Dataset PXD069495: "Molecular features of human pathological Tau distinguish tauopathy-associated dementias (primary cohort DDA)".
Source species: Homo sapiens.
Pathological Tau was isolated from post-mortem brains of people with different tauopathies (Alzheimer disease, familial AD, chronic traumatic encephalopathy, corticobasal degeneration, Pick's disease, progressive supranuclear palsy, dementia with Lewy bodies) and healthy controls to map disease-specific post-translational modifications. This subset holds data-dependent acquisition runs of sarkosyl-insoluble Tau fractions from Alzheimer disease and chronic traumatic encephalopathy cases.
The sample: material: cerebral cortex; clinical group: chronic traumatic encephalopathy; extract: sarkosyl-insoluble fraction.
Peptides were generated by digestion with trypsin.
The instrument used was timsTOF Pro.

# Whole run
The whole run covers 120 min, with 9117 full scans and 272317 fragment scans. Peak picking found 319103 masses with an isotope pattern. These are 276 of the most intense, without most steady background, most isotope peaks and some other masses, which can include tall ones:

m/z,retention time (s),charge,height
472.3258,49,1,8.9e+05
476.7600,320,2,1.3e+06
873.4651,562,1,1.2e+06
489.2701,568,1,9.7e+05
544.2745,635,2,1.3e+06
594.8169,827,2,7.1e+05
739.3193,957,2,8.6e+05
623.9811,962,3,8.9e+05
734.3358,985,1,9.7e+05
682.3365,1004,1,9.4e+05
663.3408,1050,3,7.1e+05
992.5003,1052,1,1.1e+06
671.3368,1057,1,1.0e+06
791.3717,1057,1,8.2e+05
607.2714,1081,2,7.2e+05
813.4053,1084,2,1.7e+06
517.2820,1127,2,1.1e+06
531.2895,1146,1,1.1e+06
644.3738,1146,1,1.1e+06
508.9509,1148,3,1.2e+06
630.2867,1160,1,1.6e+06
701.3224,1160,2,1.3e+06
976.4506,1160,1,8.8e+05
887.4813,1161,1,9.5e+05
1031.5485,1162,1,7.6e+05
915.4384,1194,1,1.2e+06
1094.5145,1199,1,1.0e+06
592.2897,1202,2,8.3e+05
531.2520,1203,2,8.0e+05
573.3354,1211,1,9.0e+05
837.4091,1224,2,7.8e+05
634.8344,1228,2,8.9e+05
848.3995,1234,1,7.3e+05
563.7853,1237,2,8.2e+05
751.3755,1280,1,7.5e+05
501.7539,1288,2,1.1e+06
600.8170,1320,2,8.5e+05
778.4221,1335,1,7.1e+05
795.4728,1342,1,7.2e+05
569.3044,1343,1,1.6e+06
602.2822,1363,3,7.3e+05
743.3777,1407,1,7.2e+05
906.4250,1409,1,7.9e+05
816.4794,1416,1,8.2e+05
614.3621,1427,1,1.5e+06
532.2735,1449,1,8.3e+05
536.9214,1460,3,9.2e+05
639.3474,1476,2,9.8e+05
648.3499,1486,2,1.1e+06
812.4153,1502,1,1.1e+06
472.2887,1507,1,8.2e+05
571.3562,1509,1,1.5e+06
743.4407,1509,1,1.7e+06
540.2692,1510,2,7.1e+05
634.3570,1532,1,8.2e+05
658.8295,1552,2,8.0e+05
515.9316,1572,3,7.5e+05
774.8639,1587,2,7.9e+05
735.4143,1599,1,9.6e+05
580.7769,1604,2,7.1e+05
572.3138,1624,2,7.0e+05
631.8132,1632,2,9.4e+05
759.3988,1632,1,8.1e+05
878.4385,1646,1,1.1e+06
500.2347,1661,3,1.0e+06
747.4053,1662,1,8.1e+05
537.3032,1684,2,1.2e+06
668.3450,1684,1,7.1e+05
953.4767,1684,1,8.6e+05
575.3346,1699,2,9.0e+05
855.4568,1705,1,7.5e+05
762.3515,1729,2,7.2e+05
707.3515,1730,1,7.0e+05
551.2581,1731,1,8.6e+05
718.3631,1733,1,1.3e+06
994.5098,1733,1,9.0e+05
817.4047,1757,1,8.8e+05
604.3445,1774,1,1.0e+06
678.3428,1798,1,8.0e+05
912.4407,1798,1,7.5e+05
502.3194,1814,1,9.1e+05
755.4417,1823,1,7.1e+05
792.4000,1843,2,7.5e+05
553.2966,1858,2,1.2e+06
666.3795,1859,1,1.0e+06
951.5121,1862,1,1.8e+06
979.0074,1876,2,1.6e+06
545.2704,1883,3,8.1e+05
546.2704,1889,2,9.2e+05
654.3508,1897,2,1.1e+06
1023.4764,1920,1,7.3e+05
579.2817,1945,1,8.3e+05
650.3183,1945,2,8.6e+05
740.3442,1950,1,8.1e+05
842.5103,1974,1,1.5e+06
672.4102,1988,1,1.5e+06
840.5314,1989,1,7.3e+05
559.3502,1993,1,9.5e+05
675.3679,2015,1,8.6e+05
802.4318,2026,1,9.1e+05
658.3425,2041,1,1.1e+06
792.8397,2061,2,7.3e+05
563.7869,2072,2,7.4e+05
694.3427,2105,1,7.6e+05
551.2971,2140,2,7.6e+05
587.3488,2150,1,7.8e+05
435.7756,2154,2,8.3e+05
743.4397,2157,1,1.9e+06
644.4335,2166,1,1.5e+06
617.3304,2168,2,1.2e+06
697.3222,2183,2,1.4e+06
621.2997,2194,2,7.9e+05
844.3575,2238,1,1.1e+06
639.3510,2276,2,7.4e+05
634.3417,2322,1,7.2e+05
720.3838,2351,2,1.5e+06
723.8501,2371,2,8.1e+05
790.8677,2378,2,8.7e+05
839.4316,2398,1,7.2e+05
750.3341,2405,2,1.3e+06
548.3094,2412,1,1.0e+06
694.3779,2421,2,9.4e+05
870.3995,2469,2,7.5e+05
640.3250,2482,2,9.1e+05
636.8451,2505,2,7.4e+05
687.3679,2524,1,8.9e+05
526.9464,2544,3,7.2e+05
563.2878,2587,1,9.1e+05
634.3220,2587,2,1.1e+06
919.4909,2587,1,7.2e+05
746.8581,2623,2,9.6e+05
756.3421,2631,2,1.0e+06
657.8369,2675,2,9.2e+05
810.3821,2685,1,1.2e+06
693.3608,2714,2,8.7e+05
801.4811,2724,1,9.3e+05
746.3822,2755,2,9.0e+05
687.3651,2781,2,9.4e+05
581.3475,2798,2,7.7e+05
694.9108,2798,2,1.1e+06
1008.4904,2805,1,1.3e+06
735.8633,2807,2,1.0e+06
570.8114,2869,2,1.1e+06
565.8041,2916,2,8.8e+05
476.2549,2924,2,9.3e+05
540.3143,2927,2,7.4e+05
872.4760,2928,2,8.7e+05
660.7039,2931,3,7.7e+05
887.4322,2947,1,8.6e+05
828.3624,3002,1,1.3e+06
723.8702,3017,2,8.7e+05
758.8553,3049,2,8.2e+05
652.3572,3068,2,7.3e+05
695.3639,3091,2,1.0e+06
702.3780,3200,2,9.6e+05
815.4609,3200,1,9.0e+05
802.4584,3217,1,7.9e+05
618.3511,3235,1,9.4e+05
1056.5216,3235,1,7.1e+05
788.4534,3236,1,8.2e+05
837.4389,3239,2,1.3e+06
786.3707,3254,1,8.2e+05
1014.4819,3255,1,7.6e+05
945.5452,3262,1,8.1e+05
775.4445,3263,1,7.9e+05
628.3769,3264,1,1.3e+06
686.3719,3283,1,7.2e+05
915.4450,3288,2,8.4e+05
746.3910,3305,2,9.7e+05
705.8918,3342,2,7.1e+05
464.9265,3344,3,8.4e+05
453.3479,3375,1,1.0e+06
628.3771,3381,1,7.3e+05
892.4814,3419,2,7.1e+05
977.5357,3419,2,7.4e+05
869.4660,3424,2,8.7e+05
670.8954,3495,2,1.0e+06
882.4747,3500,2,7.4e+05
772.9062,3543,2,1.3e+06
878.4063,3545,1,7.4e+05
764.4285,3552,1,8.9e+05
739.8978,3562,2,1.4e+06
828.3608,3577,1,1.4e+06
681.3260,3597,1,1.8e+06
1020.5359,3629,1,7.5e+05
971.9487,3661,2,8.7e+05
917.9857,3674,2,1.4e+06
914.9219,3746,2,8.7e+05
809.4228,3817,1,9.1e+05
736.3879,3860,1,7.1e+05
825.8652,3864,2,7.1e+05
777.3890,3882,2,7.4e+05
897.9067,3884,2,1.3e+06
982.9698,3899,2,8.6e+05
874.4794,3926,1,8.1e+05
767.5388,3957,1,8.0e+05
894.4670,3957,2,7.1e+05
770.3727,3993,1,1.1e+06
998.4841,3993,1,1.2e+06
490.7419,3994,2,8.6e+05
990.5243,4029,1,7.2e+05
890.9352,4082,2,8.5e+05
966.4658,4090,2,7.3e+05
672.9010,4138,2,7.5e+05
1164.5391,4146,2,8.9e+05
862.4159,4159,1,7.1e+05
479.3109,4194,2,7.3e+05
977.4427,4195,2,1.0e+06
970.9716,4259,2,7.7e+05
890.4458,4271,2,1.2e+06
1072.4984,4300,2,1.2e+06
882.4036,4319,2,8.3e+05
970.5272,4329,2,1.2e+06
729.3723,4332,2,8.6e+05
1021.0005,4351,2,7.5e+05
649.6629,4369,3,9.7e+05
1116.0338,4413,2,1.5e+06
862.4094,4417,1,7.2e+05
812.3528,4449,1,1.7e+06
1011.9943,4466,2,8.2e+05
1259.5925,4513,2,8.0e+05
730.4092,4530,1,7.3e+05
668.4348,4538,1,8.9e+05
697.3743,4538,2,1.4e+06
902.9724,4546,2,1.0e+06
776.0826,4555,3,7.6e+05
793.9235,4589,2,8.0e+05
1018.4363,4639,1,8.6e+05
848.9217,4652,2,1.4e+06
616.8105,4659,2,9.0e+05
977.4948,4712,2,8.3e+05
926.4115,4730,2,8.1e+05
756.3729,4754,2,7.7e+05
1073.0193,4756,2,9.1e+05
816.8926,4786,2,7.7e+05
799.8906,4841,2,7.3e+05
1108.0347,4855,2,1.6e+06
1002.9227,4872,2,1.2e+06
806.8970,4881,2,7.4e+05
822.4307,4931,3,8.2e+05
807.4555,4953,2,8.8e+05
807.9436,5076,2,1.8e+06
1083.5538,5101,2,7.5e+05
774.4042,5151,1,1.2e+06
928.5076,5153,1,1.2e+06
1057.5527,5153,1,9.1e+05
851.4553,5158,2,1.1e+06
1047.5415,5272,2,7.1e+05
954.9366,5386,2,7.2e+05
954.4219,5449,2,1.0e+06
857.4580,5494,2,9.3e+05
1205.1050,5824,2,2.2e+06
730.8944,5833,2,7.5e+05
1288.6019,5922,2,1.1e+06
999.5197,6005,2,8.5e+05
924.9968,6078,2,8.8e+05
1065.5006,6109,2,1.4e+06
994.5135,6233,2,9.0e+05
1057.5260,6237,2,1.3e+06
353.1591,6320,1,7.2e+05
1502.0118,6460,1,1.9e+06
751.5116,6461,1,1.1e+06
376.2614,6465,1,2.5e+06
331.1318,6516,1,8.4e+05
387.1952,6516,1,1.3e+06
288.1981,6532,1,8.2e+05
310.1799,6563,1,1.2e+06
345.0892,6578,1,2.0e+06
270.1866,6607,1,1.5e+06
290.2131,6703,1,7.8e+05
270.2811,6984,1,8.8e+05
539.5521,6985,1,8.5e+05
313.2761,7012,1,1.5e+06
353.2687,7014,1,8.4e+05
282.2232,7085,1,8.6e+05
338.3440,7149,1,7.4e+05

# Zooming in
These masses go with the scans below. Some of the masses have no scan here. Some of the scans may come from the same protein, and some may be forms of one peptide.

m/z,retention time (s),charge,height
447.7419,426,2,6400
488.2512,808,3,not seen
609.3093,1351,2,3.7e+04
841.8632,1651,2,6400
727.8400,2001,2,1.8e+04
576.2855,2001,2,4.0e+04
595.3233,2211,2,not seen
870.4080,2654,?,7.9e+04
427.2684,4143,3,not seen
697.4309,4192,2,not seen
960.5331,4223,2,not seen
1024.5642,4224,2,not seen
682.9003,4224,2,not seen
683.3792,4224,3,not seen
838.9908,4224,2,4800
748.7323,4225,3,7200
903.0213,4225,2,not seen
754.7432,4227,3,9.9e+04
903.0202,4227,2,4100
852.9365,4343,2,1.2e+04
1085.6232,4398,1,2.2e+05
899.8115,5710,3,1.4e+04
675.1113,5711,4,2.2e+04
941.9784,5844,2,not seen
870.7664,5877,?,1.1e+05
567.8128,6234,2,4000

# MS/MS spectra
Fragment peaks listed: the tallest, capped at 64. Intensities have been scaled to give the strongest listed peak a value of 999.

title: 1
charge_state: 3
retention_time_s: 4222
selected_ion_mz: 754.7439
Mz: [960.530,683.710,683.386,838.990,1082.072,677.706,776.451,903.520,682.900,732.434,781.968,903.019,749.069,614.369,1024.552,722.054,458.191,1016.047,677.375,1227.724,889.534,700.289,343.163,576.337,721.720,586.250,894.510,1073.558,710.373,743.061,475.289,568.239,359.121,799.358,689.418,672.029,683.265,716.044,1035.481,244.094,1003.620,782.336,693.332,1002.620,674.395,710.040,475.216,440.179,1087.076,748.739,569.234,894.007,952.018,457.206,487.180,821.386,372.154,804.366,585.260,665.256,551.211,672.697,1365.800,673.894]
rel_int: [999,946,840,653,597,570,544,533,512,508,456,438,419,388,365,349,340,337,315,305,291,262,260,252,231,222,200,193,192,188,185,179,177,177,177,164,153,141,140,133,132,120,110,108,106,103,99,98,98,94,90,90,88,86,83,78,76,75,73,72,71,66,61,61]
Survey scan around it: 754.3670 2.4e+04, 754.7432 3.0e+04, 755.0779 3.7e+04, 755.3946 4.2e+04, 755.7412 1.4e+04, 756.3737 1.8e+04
Best candidate: VDQDQNVVHPQLLSLTSQLK [99%]
Labelled peaks: {"960.530": "y(17)++", "838.990": "y(15)++", "1082.072": "y(19)++", "776.451": "y(7)", "903.520": "y(16)++ isotope", "682.900": "y(12)++", "732.434": "y(13)++", "781.968": "y(14)++", "903.019": "y(16)++", "749.069": "parent-NH3+++", "614.369": "y(11)++", "1024.552": "y(18)++", "722.054": "y(19)+++ isotope", "458.191": "b(4)", "1016.047": "y(18)-NH3++", "1227.724": "y(11)", "889.534": "y(8)", "700.289": "b(6)", "343.163": "b(3)", "576.337": "y(5)", "721.720": "y(19)+++", "586.250": "b(5)", "894.510": "y(16)-NH3++", "1073.558": "y(19)-NH3++", "475.289": "y(4)", "568.239": "b(5)-H2O", "359.121": "int. DQD", "799.358": "b(7)", "689.418": "y(6)", "683.265": "b(6)-NH3", "1035.481": "b(9)", "244.094": "int. DQ", "1003.620": "y(9) isotope", "782.336": "b(7)-NH3", "1002.620": "y(9)", "440.179": "b(4)-H2O", "748.739": "parent-H2O+++", "894.007": "y(16)-H2O++", "952.018": "y(17)-NH3++", "457.206": "int. DQNV", "487.180": "int. DQDQ", "372.154": "int. QDQ", "673.894": "y(12)-H2O++"}

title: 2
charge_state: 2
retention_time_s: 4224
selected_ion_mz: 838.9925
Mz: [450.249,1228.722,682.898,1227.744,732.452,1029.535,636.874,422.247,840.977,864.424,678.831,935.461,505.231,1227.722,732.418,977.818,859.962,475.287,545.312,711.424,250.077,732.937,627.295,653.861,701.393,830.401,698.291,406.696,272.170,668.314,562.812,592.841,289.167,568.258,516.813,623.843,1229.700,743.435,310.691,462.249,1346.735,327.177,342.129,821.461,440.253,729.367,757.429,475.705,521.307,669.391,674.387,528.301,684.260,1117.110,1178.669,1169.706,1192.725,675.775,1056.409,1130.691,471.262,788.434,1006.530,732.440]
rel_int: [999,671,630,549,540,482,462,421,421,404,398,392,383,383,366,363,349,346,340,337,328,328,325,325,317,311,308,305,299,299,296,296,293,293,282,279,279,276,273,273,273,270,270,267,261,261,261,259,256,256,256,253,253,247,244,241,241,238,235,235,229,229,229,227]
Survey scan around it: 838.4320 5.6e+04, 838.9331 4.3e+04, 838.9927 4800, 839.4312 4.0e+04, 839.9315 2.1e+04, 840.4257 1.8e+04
Against scan 1, the neutral mass is about 585.24 Da lighter. Recurring here: that scan's y(4), y(11), y(12)++ and y(13)++. Moved by the same mass: that scan's b(9) to 450.249 (b(4) here).
Best candidate: NVVHPQLLSLTSQLK [80%]
Labelled peaks: {"450.249": "b(4)", "682.898": "y(12)++", "1227.722": "y(11)", "475.287": "y(4)", "732.937": "y(13)++ isotope", "592.841": "b(11)-H2O++", "757.429": "b(14)-NH3++", "674.387": "y(12)-NH3++", "1130.691": "y(10)", "788.434": "b(7)", "732.440": "y(13)++"}

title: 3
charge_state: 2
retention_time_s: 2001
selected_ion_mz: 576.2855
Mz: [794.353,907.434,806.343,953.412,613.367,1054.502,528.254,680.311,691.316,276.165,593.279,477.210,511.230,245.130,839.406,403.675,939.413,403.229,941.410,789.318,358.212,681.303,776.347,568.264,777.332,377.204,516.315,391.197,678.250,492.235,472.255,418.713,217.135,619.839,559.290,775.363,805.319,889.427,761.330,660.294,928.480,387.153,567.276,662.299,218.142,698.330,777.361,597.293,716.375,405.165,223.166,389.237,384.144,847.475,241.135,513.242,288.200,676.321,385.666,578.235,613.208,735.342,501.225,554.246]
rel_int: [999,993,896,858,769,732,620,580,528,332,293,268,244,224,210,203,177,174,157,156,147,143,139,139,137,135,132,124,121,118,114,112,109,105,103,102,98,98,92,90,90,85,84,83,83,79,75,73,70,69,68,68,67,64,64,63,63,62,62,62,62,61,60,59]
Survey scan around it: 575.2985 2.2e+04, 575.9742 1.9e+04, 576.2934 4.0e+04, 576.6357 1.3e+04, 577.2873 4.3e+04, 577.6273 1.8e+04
Best candidate: PFINSTDTEK [99%]
Labelled peaks: {"794.353": "y(7)", "907.434": "y(8)", "1054.502": "y(9)", "680.311": "y(6)", "593.279": "y(5)", "245.130": "b(2)", "358.212": "b(3)", "776.347": "y(7)-H2O", "777.332": "y(7)-NH3", "377.204": "y(3)", "492.235": "y(4)", "472.255": "b(4)", "217.135": "a(2)", "559.290": "b(5)", "775.363": "b(7)", "889.427": "y(8)-H2O", "567.276": "parent-H2O++", "662.299": "y(6)-H2O", "405.165": "int. STDT"}

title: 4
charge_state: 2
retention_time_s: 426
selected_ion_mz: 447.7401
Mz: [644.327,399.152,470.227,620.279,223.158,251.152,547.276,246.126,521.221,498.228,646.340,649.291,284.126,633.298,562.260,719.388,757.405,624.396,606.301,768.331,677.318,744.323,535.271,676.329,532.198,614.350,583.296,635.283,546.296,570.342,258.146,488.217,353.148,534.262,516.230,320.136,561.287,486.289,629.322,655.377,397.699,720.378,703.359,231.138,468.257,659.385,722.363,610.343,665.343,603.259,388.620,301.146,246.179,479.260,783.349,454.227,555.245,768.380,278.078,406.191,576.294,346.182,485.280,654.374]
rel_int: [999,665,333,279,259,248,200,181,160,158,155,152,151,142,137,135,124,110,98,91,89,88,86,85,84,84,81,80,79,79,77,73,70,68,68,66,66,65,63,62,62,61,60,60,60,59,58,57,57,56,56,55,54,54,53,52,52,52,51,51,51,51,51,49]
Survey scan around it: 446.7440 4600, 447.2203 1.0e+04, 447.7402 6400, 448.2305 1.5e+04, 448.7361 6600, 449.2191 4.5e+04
Best candidate: HLPGEDVK [98%]
Labelled peaks: {"644.327": "y(6)", "399.152": "int. PGED", "223.158": "a(2)", "251.152": "b(2)", "547.276": "y(5)", "649.291": "b(6)", "757.405": "y(7)", "534.262": "b(5)", "246.179": "y(2)"}

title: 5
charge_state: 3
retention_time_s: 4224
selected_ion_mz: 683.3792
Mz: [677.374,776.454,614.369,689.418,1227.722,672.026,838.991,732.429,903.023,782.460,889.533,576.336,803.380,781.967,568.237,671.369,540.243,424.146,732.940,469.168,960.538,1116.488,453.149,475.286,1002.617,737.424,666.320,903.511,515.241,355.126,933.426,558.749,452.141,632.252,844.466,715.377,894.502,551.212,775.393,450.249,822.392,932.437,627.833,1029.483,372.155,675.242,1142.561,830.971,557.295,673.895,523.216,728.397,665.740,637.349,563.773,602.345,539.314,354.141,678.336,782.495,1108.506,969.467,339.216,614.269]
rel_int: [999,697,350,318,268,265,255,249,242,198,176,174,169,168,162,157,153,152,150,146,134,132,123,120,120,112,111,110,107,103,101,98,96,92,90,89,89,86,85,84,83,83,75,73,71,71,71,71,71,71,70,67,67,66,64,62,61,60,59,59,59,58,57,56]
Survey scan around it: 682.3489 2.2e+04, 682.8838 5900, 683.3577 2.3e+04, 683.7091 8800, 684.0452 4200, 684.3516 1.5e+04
Compared with scan 1, this peptide measures about 214.09 Da lighter. Recurring here: that scan's y(9), y(11), y(11)++, y(13)++, y(14)++, y(15)++, y(16)++ and y(17)++. Shifted by that mass: that scan's b(5) to 372.155 (b(3) here).
Best candidate: QDQNVVHPQLLSLTSQLK [99%]
Labelled peaks: {"677.374": "parent-H2O+++", "776.454": "y(7)", "614.369": "y(11)++", "689.418": "y(6)", "1227.722": "y(11)", "838.991": "y(15)++", "732.429": "y(13)++", "903.023": "y(16)++", "889.533": "y(8)", "576.336": "y(5)", "803.380": "b(7)-H2O", "781.967": "y(14)++", "568.237": "b(5)-NH3", "469.168": "b(4)-NH3", "960.538": "y(17)++", "475.286": "y(4)", "1002.617": "y(9)", "666.320": "b(6)-H2O", "515.241": "b(9)-NH3++", "355.126": "b(3)-NH3", "894.502": "y(16)-NH3++", "450.249": "int. NVVH", "627.833": "b(11)-H2O++", "1029.483": "b(9)-NH3", "372.155": "b(3)", "1142.561": "b(10)-NH3", "673.895": "y(12)-H2O++", "728.397": "b(13)-NH3++", "602.345": "y(16)+++", "354.141": "b(3)-H2O"}

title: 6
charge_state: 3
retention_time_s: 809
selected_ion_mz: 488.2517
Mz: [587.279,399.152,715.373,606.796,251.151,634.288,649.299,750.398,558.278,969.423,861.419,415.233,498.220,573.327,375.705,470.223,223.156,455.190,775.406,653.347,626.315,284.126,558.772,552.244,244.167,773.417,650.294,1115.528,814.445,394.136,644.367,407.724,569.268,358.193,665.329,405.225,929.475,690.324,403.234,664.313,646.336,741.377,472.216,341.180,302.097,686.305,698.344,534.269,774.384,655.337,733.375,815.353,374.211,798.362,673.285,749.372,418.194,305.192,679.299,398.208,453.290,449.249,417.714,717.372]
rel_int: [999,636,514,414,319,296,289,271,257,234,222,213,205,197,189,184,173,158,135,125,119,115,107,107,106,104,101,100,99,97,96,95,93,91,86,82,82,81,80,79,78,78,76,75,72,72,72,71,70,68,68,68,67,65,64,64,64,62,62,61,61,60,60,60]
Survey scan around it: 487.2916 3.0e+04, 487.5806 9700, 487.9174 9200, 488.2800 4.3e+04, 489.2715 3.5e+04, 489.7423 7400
Against scan 4, the neutral mass is about 568.27 Da heavier. Shared peaks include that scan's b(2), b(5) and b(6). Shifted by that mass: that scan's y(2) to 814.445 (y(8) here), y(5) to 1115.528 (y(11) here).
Best candidate: HLPGEDVKGDGNPK [99%]
Labelled peaks: {"587.279": "y(6)", "399.152": "int. PGED", "715.373": "y(7)", "606.796": "y(12)++", "251.151": "b(2)", "649.299": "b(6)", "558.278": "y(11)++", "415.233": "y(4)", "498.220": "int. PGEDV", "223.156": "a(2)", "626.315": "int. PGEDVK", "284.126": "int. PGE", "244.167": "y(2)", "650.294": "b(13)-NH3++", "1115.528": "y(11)", "814.445": "y(8)", "407.724": "y(8)++", "569.268": "y(6)-H2O", "358.193": "y(7)++", "405.225": "b(4)", "929.475": "y(9)", "341.180": "y(3)-NH3", "302.097": "int. GED", "698.344": "y(7)-NH3", "534.269": "b(5)", "398.208": "y(4)-NH3"}

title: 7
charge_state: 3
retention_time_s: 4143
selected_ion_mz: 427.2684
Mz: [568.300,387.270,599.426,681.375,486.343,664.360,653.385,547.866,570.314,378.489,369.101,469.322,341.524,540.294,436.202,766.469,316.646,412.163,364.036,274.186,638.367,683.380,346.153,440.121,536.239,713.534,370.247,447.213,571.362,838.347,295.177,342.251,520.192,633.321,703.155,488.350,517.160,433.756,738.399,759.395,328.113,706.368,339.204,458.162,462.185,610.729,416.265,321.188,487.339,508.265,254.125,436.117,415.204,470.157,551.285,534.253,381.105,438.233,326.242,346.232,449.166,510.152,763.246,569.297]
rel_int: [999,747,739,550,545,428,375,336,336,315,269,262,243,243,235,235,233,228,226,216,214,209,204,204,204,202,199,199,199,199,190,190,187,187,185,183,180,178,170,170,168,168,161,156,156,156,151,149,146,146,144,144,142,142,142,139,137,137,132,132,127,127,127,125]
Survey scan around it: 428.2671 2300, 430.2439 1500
Best candidate: WRPQLLVLVR [90%]
Labelled peaks: {"568.300": "b(4)", "387.270": "y(3)", "599.426": "y(5)", "681.375": "b(5)", "486.343": "y(4)", "664.360": "b(5)-NH3", "469.322": "y(8)++", "274.186": "y(2)", "370.247": "y(3)-NH3", "339.204": "int. PQL", "326.242": "int. LLV"}

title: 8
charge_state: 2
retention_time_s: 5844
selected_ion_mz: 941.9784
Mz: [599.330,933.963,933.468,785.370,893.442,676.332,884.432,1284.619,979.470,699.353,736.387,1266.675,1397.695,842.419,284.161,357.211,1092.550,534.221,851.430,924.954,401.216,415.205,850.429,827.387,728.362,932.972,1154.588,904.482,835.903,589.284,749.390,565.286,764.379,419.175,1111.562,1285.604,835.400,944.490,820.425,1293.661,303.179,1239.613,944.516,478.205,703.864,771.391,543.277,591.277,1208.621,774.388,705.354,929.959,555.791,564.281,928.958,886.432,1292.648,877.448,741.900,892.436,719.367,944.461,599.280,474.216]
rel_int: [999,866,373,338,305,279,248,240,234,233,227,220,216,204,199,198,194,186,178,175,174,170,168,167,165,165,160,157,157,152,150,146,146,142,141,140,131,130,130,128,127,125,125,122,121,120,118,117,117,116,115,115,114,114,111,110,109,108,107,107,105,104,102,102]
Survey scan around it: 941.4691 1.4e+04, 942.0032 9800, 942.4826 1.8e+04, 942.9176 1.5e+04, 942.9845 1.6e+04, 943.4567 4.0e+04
Best candidate: GSVLEGTFLENHPQAQR [99%]
Labelled peaks: {"599.330": "y(5)", "933.468": "parent-NH3++", "1284.619": "b(12)", "979.470": "y(8)", "699.353": "y(12)++", "736.387": "y(6)", "1397.695": "y(12)", "357.211": "b(4)", "1092.550": "y(9)", "851.430": "y(7) isotope", "850.429": "y(7)", "932.972": "parent-H2O++", "904.482": "b(9)", "820.425": "y(14)++", "303.179": "y(2)", "1239.613": "y(10)", "478.205": "int. ENHP", "543.277": "b(6)", "719.367": "y(6)-NH3"}

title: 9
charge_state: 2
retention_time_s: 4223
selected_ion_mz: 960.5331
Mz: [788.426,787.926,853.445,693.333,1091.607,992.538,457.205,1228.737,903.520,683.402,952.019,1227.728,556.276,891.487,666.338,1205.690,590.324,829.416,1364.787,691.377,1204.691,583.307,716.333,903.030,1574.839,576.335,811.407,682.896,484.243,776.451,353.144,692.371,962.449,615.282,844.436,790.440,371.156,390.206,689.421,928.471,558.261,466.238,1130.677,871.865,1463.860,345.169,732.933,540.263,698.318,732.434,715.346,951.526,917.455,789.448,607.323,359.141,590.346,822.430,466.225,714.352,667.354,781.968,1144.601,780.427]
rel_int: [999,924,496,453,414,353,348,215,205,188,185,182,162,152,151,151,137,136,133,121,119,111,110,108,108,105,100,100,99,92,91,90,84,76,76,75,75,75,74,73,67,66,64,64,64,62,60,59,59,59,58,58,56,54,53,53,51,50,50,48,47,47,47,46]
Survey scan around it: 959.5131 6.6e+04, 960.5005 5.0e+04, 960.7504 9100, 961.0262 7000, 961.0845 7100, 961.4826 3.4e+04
Relative to scan 5, the neutral mass is about 128.06 Da lighter. Shared peaks include that scan's y(5), y(6), y(7), y(11), y(13)++, y(14)++ and y(16)++.
Best candidate: DQNVVHPQLLSLTSQLK [99%]
Labelled peaks: {"693.333": "b(6)", "457.205": "b(4)", "1228.737": "y(11) isotope", "952.019": "parent-NH3++", "1227.728": "y(11)", "556.276": "b(5)", "1364.787": "y(12)", "903.030": "y(16)++", "576.335": "y(5)", "682.896": "y(12)++", "776.451": "y(7)", "689.421": "y(6)", "1130.677": "y(10)", "1463.860": "y(13)", "732.933": "y(13)++ isotope", "732.434": "y(13)++", "951.526": "parent-H2O++", "607.323": "b(11)-H2O++", "822.430": "b(15)-NH3++", "781.968": "y(14)++", "1144.601": "b(10)"}

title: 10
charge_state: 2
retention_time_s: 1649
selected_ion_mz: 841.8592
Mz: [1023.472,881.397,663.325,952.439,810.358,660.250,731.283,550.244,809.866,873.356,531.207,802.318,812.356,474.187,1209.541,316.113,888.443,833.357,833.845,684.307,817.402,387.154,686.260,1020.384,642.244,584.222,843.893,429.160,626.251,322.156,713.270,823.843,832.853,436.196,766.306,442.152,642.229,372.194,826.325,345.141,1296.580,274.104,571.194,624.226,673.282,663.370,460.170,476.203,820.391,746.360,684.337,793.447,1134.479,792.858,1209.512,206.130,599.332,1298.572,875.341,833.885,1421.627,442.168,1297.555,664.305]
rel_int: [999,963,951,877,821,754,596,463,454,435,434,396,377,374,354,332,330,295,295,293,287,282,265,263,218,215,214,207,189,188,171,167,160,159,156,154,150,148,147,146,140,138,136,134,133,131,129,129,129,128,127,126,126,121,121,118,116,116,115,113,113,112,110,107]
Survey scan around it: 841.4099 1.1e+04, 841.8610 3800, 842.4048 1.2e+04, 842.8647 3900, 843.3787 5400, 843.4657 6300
Best candidate: AEDASGEAAAM(ox)LNNM(ox)R [99%]
Labelled peaks: {"1023.472": "y(9)", "881.397": "y(7)", "663.325": "y(5)", "952.439": "y(8)", "810.358": "y(6)", "660.250": "b(7)", "731.283": "b(8)", "550.244": "y(4)", "809.866": "parent-CH4SO++", "873.356": "b(10)", "531.207": "b(6)", "802.318": "b(9)", "474.187": "b(5)", "1209.541": "y(11)", "316.113": "b(3)", "888.443": "y(8)-CH4SO", "833.357": "parent-NH3++", "684.307": "y(13)++", "817.402": "y(7)-CH4SO", "387.154": "b(4)", "1020.384": "b(11)", "322.156": "y(2)", "713.270": "b(8)-H2O", "832.853": "parent-H2O++", "436.196": "y(3)", "642.229": "b(7)-H2O", "345.141": "int. ASGE", "1296.580": "y(12)", "274.104": "int. DAS", "746.360": "y(6)-CH4SO"}

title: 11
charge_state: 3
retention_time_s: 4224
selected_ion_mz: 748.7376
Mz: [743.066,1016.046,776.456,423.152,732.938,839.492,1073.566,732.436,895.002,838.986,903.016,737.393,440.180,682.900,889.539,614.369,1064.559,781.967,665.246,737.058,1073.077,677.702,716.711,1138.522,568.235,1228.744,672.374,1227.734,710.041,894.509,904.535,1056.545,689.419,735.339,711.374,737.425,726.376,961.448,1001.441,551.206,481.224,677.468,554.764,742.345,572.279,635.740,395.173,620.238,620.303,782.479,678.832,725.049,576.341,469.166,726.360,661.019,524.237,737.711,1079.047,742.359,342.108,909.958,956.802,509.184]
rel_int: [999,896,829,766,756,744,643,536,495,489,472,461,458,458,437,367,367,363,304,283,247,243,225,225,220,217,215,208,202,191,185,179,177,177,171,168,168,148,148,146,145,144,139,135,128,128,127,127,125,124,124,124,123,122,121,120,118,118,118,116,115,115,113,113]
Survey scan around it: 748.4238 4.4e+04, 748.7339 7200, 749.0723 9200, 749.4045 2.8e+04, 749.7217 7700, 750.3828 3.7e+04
Best candidate: VD(-h2o)QDQNVVHPQLLSLTSQLK [45%]; else VDQD(-h2o)QNVVHPQLLSLTSQLK [45%]
Same sequence; the site is what is uncertain.
Labelled peaks (first sequence): {"743.066": "parent-NH3+++", "1016.046": "y(18)-NH3++", "776.456": "y(7)", "423.152": "b(4)-NH3", "732.938": "y(13)++ isotope", "839.492": "y(15)++ isotope", "732.436": "y(13)++", "838.986": "y(15)++", "903.016": "y(16)++", "440.180": "b(4)", "682.900": "y(12)++", "889.539": "y(8)", "614.369": "y(11)++", "1064.559": "y(19)-NH3++", "781.967": "y(14)++", "665.246": "b(6)-NH3", "1073.077": "y(19)++", "568.235": "b(5)", "1228.744": "y(11) isotope", "1227.734": "y(11)", "894.509": "y(16)-NH3++", "689.419": "y(6)", "551.206": "b(5)-NH3", "576.341": "y(5)", "469.166": "int. D(-h2o)QDQ", "726.360": "b(13)-NH3++"}

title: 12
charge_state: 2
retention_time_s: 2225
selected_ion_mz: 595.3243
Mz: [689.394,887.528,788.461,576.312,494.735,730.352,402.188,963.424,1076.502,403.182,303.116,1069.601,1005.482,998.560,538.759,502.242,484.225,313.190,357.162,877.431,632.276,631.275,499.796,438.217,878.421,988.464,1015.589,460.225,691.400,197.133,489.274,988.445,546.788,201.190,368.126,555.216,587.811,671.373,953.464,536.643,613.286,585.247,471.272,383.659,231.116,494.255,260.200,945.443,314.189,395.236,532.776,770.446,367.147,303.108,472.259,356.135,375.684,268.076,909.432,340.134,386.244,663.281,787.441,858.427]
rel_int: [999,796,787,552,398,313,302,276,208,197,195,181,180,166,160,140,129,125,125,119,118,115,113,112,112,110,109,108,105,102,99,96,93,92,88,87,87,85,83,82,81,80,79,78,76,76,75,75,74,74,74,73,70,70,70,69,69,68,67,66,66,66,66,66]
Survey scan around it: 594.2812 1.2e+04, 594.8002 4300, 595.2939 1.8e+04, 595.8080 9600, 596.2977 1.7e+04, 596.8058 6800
Best candidate: C(pam)QVVISSNLR [99%]
Labelled peaks: {"689.394": "y(6)", "887.528": "y(8)", "788.461": "y(7)", "576.312": "y(5)", "402.188": "b(3)", "303.116": "b(2)", "998.560": "y(9)-NH3", "484.225": "b(4)-NH3", "1015.589": "y(9)", "489.274": "y(4)", "671.373": "y(6)-H2O", "471.272": "y(4)-H2O", "770.446": "y(7)-H2O", "472.259": "y(4)-NH3"}

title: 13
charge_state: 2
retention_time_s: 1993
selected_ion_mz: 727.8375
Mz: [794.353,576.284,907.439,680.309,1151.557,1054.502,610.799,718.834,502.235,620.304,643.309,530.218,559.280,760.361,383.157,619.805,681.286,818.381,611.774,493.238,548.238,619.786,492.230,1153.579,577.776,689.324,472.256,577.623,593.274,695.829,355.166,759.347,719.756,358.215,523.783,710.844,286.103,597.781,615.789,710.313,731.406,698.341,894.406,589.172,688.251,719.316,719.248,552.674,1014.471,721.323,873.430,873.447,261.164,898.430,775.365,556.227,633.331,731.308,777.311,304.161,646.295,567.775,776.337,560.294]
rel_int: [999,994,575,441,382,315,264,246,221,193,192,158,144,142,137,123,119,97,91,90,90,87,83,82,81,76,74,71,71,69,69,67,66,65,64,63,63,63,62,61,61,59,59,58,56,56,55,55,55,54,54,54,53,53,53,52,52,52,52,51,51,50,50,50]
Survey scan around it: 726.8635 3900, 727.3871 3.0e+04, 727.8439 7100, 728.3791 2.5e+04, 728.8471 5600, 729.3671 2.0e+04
Relative to scan 3, this peptide measures about 303.10 Da heavier. The peaks in common include scan 3's y(4), y(5), y(6), y(7), y(8) and y(9). Moved by the same mass: scan 3's b(2) to 548.238 (b(5) here), b(4) to 775.365 (b(7) here).
Best candidate: ESSPFINSTDTEK [99%]
Labelled peaks: {"794.353": "y(7)", "576.284": "y(10)++", "907.439": "y(8)", "680.309": "y(6)", "1151.557": "y(10)", "1054.502": "y(9)", "610.799": "y(11)-H2O++", "718.834": "parent-H2O++", "643.309": "b(6)-H2O", "383.157": "b(4)-H2O", "619.805": "y(11)++", "548.238": "b(5)", "492.230": "y(4)", "472.256": "int. PFIN", "593.274": "y(5)", "358.215": "int. PFI", "286.103": "b(3)-H2O", "719.316": "parent-NH3++", "775.365": "b(7)", "567.775": "y(10)-NH3++", "776.337": "y(7)-H2O"}

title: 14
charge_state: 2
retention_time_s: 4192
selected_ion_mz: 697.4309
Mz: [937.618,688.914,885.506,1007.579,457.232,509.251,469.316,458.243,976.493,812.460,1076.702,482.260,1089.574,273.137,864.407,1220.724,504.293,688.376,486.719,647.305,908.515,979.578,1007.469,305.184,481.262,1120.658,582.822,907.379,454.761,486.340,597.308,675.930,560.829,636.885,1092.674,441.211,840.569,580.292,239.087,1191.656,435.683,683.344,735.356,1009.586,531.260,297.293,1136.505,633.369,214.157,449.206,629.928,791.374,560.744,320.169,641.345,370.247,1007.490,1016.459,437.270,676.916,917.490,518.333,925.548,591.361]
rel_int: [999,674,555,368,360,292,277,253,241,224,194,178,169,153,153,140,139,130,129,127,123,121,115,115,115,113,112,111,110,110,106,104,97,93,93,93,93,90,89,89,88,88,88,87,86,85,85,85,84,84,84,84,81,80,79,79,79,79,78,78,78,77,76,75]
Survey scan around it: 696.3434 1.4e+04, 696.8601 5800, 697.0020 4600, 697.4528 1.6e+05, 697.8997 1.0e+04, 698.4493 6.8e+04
Best candidate: NWRPQLLVLVR [99%]
Labelled peaks: {"937.618": "y(8)", "688.914": "parent-NH3++", "1007.579": "b(8)", "457.232": "b(3)", "469.316": "y(8)++", "1076.702": "y(9)-NH3", "273.137": "a(2)", "504.293": "b(8)++", "908.515": "b(7)", "979.578": "a(8)", "1120.658": "b(9)", "454.761": "b(7)++", "486.340": "y(4)", "560.829": "b(9)++", "1092.674": "a(9)", "840.569": "y(7)", "370.247": "y(3)-NH3"}

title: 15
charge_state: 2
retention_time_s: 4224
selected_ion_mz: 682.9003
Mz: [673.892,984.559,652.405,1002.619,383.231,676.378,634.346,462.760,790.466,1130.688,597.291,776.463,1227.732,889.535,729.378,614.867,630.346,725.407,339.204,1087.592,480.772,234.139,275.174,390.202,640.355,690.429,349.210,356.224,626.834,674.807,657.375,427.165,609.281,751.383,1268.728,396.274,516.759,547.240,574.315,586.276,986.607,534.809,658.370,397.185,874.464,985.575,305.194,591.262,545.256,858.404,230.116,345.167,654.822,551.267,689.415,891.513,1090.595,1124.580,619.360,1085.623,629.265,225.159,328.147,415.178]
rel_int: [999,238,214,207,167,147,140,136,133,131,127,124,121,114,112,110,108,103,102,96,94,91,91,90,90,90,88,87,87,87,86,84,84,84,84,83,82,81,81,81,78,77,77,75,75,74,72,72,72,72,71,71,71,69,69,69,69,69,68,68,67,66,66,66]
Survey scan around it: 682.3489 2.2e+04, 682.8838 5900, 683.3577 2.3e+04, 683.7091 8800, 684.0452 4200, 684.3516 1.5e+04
Against scan 9, the neutral mass is about 555.27 Da lighter. Recurring here: that scan's y(6), y(10) and y(11).
Best candidate: HPQLLSLTSQLK [99%]
Labelled peaks: {"673.892": "parent-H2O++", "652.405": "int. PQLLSL", "1002.619": "y(9)", "676.378": "b(6)", "1130.688": "y(10)", "1227.732": "y(11)", "889.535": "y(8)", "339.204": "int. PQL", "1087.592": "b(10)-H2O", "658.370": "b(6)-H2O", "345.167": "b(3)-H2O", "689.415": "y(6)"}

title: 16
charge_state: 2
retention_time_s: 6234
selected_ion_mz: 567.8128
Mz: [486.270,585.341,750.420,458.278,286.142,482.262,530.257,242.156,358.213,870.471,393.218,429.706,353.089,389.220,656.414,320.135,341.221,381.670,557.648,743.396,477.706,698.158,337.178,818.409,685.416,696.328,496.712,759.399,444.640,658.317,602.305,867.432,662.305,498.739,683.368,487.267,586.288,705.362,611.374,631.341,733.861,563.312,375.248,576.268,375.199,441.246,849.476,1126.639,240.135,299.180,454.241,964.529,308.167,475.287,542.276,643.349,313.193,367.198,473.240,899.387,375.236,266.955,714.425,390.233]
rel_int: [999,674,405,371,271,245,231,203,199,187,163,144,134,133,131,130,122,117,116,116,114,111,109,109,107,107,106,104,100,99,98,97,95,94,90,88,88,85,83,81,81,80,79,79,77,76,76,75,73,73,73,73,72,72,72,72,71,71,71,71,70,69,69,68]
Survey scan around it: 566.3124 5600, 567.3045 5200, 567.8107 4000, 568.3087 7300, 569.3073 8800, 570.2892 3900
Best candidate: DGIVPFLQVF [99%]
Labelled peaks: {"750.420": "y(6)", "286.142": "b(3)", "482.262": "b(5)", "870.471": "b(8)", "393.218": "y(3)", "849.476": "y(7)", "367.198": "b(4)-H2O"}

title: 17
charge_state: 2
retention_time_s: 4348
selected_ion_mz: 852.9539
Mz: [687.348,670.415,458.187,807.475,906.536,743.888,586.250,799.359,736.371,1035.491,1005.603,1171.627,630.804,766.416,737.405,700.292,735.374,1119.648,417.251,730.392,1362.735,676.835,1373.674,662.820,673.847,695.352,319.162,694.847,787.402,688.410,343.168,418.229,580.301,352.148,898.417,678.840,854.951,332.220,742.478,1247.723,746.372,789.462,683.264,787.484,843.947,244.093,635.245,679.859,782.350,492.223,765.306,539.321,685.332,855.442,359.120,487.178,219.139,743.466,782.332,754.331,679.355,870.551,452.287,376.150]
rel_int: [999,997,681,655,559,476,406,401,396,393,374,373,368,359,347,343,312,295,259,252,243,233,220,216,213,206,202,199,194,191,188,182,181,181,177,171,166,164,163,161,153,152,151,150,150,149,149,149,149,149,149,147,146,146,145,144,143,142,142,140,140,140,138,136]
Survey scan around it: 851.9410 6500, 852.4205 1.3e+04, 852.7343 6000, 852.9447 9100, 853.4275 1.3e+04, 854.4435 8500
Compared with scan 1, the neutral mass is about 557.32 Da lighter. Recurring here: scan 1's b(3), b(4), b(5), b(6), b(7) and b(9). Moved by the same mass: scan 1's y(8) to 332.220 (y(3) here), y(11) to 670.415 (y(6) here).
Best candidate: VDQDQNVVHPQLLSL [99%]
Labelled peaks: {"687.348": "b(12)++", "670.415": "y(6)", "458.187": "b(4)", "807.475": "y(7)", "906.536": "y(8)", "743.888": "b(13)++", "586.250": "b(5)", "799.359": "b(7)", "1035.491": "b(9)", "1005.603": "y(9)", "630.804": "b(11)++", "700.292": "b(6)", "735.374": "b(13)-NH3++", "1119.648": "y(10)", "1362.735": "y(12)", "1373.674": "b(12)", "787.402": "b(14)++", "343.168": "b(3)", "898.417": "b(8)", "678.840": "b(12)-NH3++", "332.220": "y(3)", "1247.723": "y(11)", "789.462": "y(7)-H2O", "683.264": "b(6)-NH3", "843.947": "parent-H2O++", "244.093": "int. DQ", "539.321": "int. PQLLS", "359.120": "int. DQD", "487.178": "int. DQDQ", "782.332": "b(7)-NH3", "452.287": "int. PQLL"}

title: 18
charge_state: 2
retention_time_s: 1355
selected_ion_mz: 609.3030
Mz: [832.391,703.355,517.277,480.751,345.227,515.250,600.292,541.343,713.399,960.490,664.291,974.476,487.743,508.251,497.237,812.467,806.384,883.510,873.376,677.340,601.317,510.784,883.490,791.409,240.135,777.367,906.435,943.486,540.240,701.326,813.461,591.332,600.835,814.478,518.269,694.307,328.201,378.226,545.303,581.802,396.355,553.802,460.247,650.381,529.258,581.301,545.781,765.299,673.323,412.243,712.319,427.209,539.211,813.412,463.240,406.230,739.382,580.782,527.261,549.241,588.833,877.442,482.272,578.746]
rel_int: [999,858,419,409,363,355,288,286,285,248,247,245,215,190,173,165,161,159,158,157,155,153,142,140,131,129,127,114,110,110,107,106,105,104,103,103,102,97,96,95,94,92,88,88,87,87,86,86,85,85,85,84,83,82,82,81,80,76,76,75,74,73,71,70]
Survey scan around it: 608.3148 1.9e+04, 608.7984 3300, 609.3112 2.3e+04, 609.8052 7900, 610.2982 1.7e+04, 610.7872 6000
Best candidate: GAEKEWGDGIR [99%]
Labelled peaks: {"832.391": "y(7)", "703.355": "y(6)", "517.277": "y(5)", "480.751": "y(8)++", "345.227": "y(3)", "515.250": "b(5)", "600.292": "parent-H2O++", "960.490": "y(8)", "497.237": "b(5)-H2O", "873.376": "b(8)", "701.326": "b(6)", "328.201": "y(3)-NH3", "460.247": "y(4)", "580.782": "y(10)++"}

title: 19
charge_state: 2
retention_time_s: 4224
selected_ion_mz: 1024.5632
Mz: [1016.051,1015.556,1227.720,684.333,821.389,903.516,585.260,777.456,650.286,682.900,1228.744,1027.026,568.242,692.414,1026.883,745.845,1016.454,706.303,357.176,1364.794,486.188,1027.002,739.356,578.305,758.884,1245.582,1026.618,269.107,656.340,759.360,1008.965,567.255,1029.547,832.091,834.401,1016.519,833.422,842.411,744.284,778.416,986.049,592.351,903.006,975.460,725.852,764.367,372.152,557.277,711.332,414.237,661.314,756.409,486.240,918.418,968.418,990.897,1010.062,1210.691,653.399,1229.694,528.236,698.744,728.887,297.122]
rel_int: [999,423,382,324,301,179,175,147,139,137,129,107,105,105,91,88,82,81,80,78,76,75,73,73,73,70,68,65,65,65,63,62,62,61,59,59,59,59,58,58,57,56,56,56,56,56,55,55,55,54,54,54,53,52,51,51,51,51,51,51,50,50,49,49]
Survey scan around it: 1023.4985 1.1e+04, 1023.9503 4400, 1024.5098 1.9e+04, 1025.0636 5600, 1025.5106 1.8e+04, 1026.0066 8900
The same neutral mass as scan 5, in a different charge state and at about the same time. Shared peaks include that scan's b(3), y(11) and y(16)++.
Best candidate: QDQNVVHPQLLSLTSQLK [65%]
Labelled peaks: {"1016.051": "parent-NH3++", "1015.556": "parent-H2O++", "1227.720": "y(11)", "684.333": "b(6)", "821.389": "b(7)", "585.260": "b(5)", "682.900": "y(12)++", "568.242": "b(5)-NH3", "1364.794": "y(12)", "486.188": "b(4)", "656.340": "a(6)", "567.255": "b(5)-H2O", "778.416": "b(14)-H2O++", "903.006": "y(16)++", "372.152": "b(3)", "1210.691": "y(11)-NH3"}

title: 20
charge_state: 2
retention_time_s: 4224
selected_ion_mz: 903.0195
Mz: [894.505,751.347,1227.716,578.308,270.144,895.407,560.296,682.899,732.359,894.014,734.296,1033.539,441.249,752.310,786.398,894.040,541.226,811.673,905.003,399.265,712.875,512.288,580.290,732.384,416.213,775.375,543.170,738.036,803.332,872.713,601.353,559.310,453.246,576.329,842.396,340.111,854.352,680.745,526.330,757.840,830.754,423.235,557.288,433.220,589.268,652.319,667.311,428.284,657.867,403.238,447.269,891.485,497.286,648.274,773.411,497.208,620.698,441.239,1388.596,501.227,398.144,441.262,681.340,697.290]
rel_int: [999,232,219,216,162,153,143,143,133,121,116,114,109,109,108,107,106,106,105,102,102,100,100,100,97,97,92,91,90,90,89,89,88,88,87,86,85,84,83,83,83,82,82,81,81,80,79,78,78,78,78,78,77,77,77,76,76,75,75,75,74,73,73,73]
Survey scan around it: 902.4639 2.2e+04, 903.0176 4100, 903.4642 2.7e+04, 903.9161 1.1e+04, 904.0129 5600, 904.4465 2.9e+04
Against scan 9, the neutral mass is about 115.03 Da lighter. Recurring here: scan 9's y(5), y(11) and y(12)++. Shifted by that mass: that scan's b(5) to 441.249 (b(4) here), b(6) to 578.308 (b(5) here).
Best candidate: QNVVHPQLLSLTSQLK [55%]
Labelled peaks: {"894.505": "parent-NH3++", "1227.716": "y(11)", "578.308": "b(5)", "560.296": "b(5)-H2O", "682.899": "y(12)++", "894.014": "parent-H2O++", "441.249": "b(4)", "786.398": "b(7)-NH3", "559.310": "y(5)-NH3", "576.329": "y(5)", "423.235": "b(4)-H2O", "773.411": "b(14)++"}

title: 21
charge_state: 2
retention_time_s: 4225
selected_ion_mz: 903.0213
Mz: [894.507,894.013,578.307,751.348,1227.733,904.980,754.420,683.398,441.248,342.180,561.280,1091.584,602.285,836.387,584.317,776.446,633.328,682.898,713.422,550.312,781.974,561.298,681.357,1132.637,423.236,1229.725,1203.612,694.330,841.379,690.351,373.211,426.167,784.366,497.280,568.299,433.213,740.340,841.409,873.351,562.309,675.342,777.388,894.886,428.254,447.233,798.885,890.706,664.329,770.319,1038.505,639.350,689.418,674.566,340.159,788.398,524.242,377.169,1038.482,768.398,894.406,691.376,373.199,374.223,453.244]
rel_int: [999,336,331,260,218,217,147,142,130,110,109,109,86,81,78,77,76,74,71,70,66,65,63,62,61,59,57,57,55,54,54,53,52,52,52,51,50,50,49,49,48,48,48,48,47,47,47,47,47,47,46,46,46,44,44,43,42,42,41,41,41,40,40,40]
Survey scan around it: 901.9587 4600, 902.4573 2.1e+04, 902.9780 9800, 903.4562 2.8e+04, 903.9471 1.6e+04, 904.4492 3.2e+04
Relative to scan 9, the neutral mass is about 115.02 Da lighter. The peaks in common include scan 9's y(6), y(7), y(11), y(12)++ and y(14)++. Moved by the same mass: that scan's b(4) to 342.180 (b(3) here), b(5) to 441.248 (b(4) here), b(6) to 578.307 (b(5) here).
Best candidate: QNVVHPQLLSLTSQLK [70%]
Labelled peaks: {"894.507": "parent-NH3++", "894.013": "parent-H2O++", "578.307": "b(5)", "1227.733": "y(11)", "441.248": "b(4)", "342.180": "b(3)", "561.280": "b(5)-NH3", "776.446": "y(7)", "682.898": "y(12)++", "550.312": "a(5)", "781.974": "y(14)++", "423.236": "b(4)-H2O", "689.418": "y(6)"}

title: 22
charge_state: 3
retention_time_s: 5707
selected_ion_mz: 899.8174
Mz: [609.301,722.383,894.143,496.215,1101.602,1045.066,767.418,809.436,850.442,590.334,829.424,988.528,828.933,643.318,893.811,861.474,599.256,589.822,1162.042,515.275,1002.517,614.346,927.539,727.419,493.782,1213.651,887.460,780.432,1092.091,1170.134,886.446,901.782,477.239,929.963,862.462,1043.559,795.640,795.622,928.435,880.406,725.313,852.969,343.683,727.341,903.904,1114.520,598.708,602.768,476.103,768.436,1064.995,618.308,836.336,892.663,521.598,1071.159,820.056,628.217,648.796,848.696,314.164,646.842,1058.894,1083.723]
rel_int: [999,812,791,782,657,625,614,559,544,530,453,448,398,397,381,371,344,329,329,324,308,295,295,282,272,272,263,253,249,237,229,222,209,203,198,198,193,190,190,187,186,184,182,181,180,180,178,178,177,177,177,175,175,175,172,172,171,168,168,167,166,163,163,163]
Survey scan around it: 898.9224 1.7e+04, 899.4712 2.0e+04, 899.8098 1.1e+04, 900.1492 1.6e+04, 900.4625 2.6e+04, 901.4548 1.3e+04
Best candidate: DGVSHLIQSGGLGGLQHNTVLVGWPR [99%]
Labelled peaks: {"609.301": "b(6)", "722.383": "b(7)", "894.143": "parent-NH3+++", "496.215": "b(5)", "1101.602": "y(21)++", "1045.066": "y(20)++", "767.418": "y(14)++", "809.436": "y(23)+++", "850.442": "b(8)", "988.528": "y(19)++", "828.933": "b(17)++", "893.811": "parent-H2O+++", "861.474": "y(25)+++", "589.822": "y(10)++", "515.275": "y(4)", "614.346": "y(5)", "927.539": "y(8)", "727.419": "y(6)", "1213.651": "b(24)++", "1092.091": "b(22)++", "1170.134": "y(22)++"}

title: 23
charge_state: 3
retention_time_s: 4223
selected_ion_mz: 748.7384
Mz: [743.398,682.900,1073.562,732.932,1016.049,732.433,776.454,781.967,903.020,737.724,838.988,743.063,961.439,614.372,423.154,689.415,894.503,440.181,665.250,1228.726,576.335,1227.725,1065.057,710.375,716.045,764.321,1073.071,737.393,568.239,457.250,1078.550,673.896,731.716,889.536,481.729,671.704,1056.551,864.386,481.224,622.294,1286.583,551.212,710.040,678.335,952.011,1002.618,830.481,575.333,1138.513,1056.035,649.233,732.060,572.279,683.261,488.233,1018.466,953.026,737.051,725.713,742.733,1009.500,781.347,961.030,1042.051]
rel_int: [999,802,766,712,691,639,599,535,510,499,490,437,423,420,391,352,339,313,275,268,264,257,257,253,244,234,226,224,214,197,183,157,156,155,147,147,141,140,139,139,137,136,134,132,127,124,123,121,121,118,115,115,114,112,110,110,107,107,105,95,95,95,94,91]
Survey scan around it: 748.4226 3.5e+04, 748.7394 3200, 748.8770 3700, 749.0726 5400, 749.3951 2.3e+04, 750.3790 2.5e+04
Best candidate: VD(-h2o)QDQNVVHPQLLSLTSQLK [45%]; else VDQD(-h2o)QNVVHPQLLSLTSQLK [45%]
Same sequence; the site is what is uncertain.
Labelled peaks (first sequence): {"743.398": "parent-NH3+++ isotope", "682.900": "y(12)++", "732.932": "y(13)++ isotope", "1016.049": "y(18)-NH3++", "732.433": "y(13)++", "776.454": "y(7)", "781.967": "y(14)++", "903.020": "y(16)++", "838.988": "y(15)++", "743.063": "parent-NH3+++", "614.372": "y(11)++", "423.154": "b(4)-NH3", "689.415": "y(6)", "894.503": "y(16)-NH3++", "440.181": "b(4)", "665.250": "b(6)-NH3", "1228.726": "y(11) isotope", "576.335": "y(5)", "1227.725": "y(11)", "764.321": "b(7)-NH3", "1073.071": "y(19)++", "568.239": "b(5)", "673.896": "y(12)-H2O++", "889.536": "y(8)", "551.212": "b(5)-NH3", "678.335": "b(12)++", "952.011": "y(17)-NH3++", "1002.618": "y(9)", "830.481": "y(15)-NH3++", "742.733": "parent-H2O+++", "781.347": "b(7)"}

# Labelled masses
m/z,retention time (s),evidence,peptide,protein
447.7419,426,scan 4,HLPGEDVK,SLC12A5
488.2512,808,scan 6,HLPGEDVKGDGNPK,SLC12A5
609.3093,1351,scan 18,GAEKEWGDGIR,SLC12A5 (or a close relative)
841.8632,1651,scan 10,AEDASGEAAAM(ox)LNNM(ox)R,SLC12A5
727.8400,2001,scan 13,ESSPFINSTDTEK,SLC12A5
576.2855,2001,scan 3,PFINSTDTEK,SLC12A5
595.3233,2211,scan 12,C(pam)QVVISSNLR,SLC12A5
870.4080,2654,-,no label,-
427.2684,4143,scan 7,WRPQLLVLVR,SLC12A5
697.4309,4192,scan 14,NWRPQLLVLVR,SLC12A5
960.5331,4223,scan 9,DQNVVHPQLLSLTSQLK,SLC12A5
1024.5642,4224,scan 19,QDQNVVHPQLLSLTSQLK (uncertain),"SLC12A5, if the peptide is right"
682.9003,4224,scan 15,HPQLLSLTSQLK,SLC12A5
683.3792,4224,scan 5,QDQNVVHPQLLSLTSQLK,SLC12A5
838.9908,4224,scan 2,NVVHPQLLSLTSQLK (uncertain),"SLC12A5, if the peptide is right"
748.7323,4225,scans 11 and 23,VD(-h2o)QDQNVVHPQLLSLTSQLK (site uncertain),SLC12A5
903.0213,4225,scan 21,QNVVHPQLLSLTSQLK (uncertain),"SLC12A5, if the peptide is right"
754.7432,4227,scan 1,VDQDQNVVHPQLLSLTSQLK,SLC12A5
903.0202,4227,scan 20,QNVVHPQLLSLTSQLK (uncertain),"SLC12A5, if the peptide is right"
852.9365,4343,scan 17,VDQDQNVVHPQLLSL,SLC12A5
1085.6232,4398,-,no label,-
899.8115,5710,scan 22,DGVSHLIQSGGLGGLQHNTVLVGWPR,SLC12A5
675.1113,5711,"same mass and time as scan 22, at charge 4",DGVSHLIQSGGLGGLQHNTVLVGWPR,SLC12A5
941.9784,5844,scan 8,GSVLEGTFLENHPQAQR,SLC12A5
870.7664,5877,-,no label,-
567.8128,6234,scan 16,DGIVPFLQVF,SLC12A5 (or a close relative)

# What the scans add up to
- Scans 1, 3, 4, 5, 6, 7, 8, 9, 10, 11, 12, 13, 14, 15, 16, 17, 18, 22 and 23: 17 peptides of Solute carrier family 12 member 5 (SLC12A5, Q9H2X9). These scans cover residues 33-59, 239-254, 539-548, 659-669, 692-722, 731-747 and 765-800 of its 1139 residues. 2 of the peptides could also come from a close relative. Scans 2, 19, 20 and 21 may belong here too.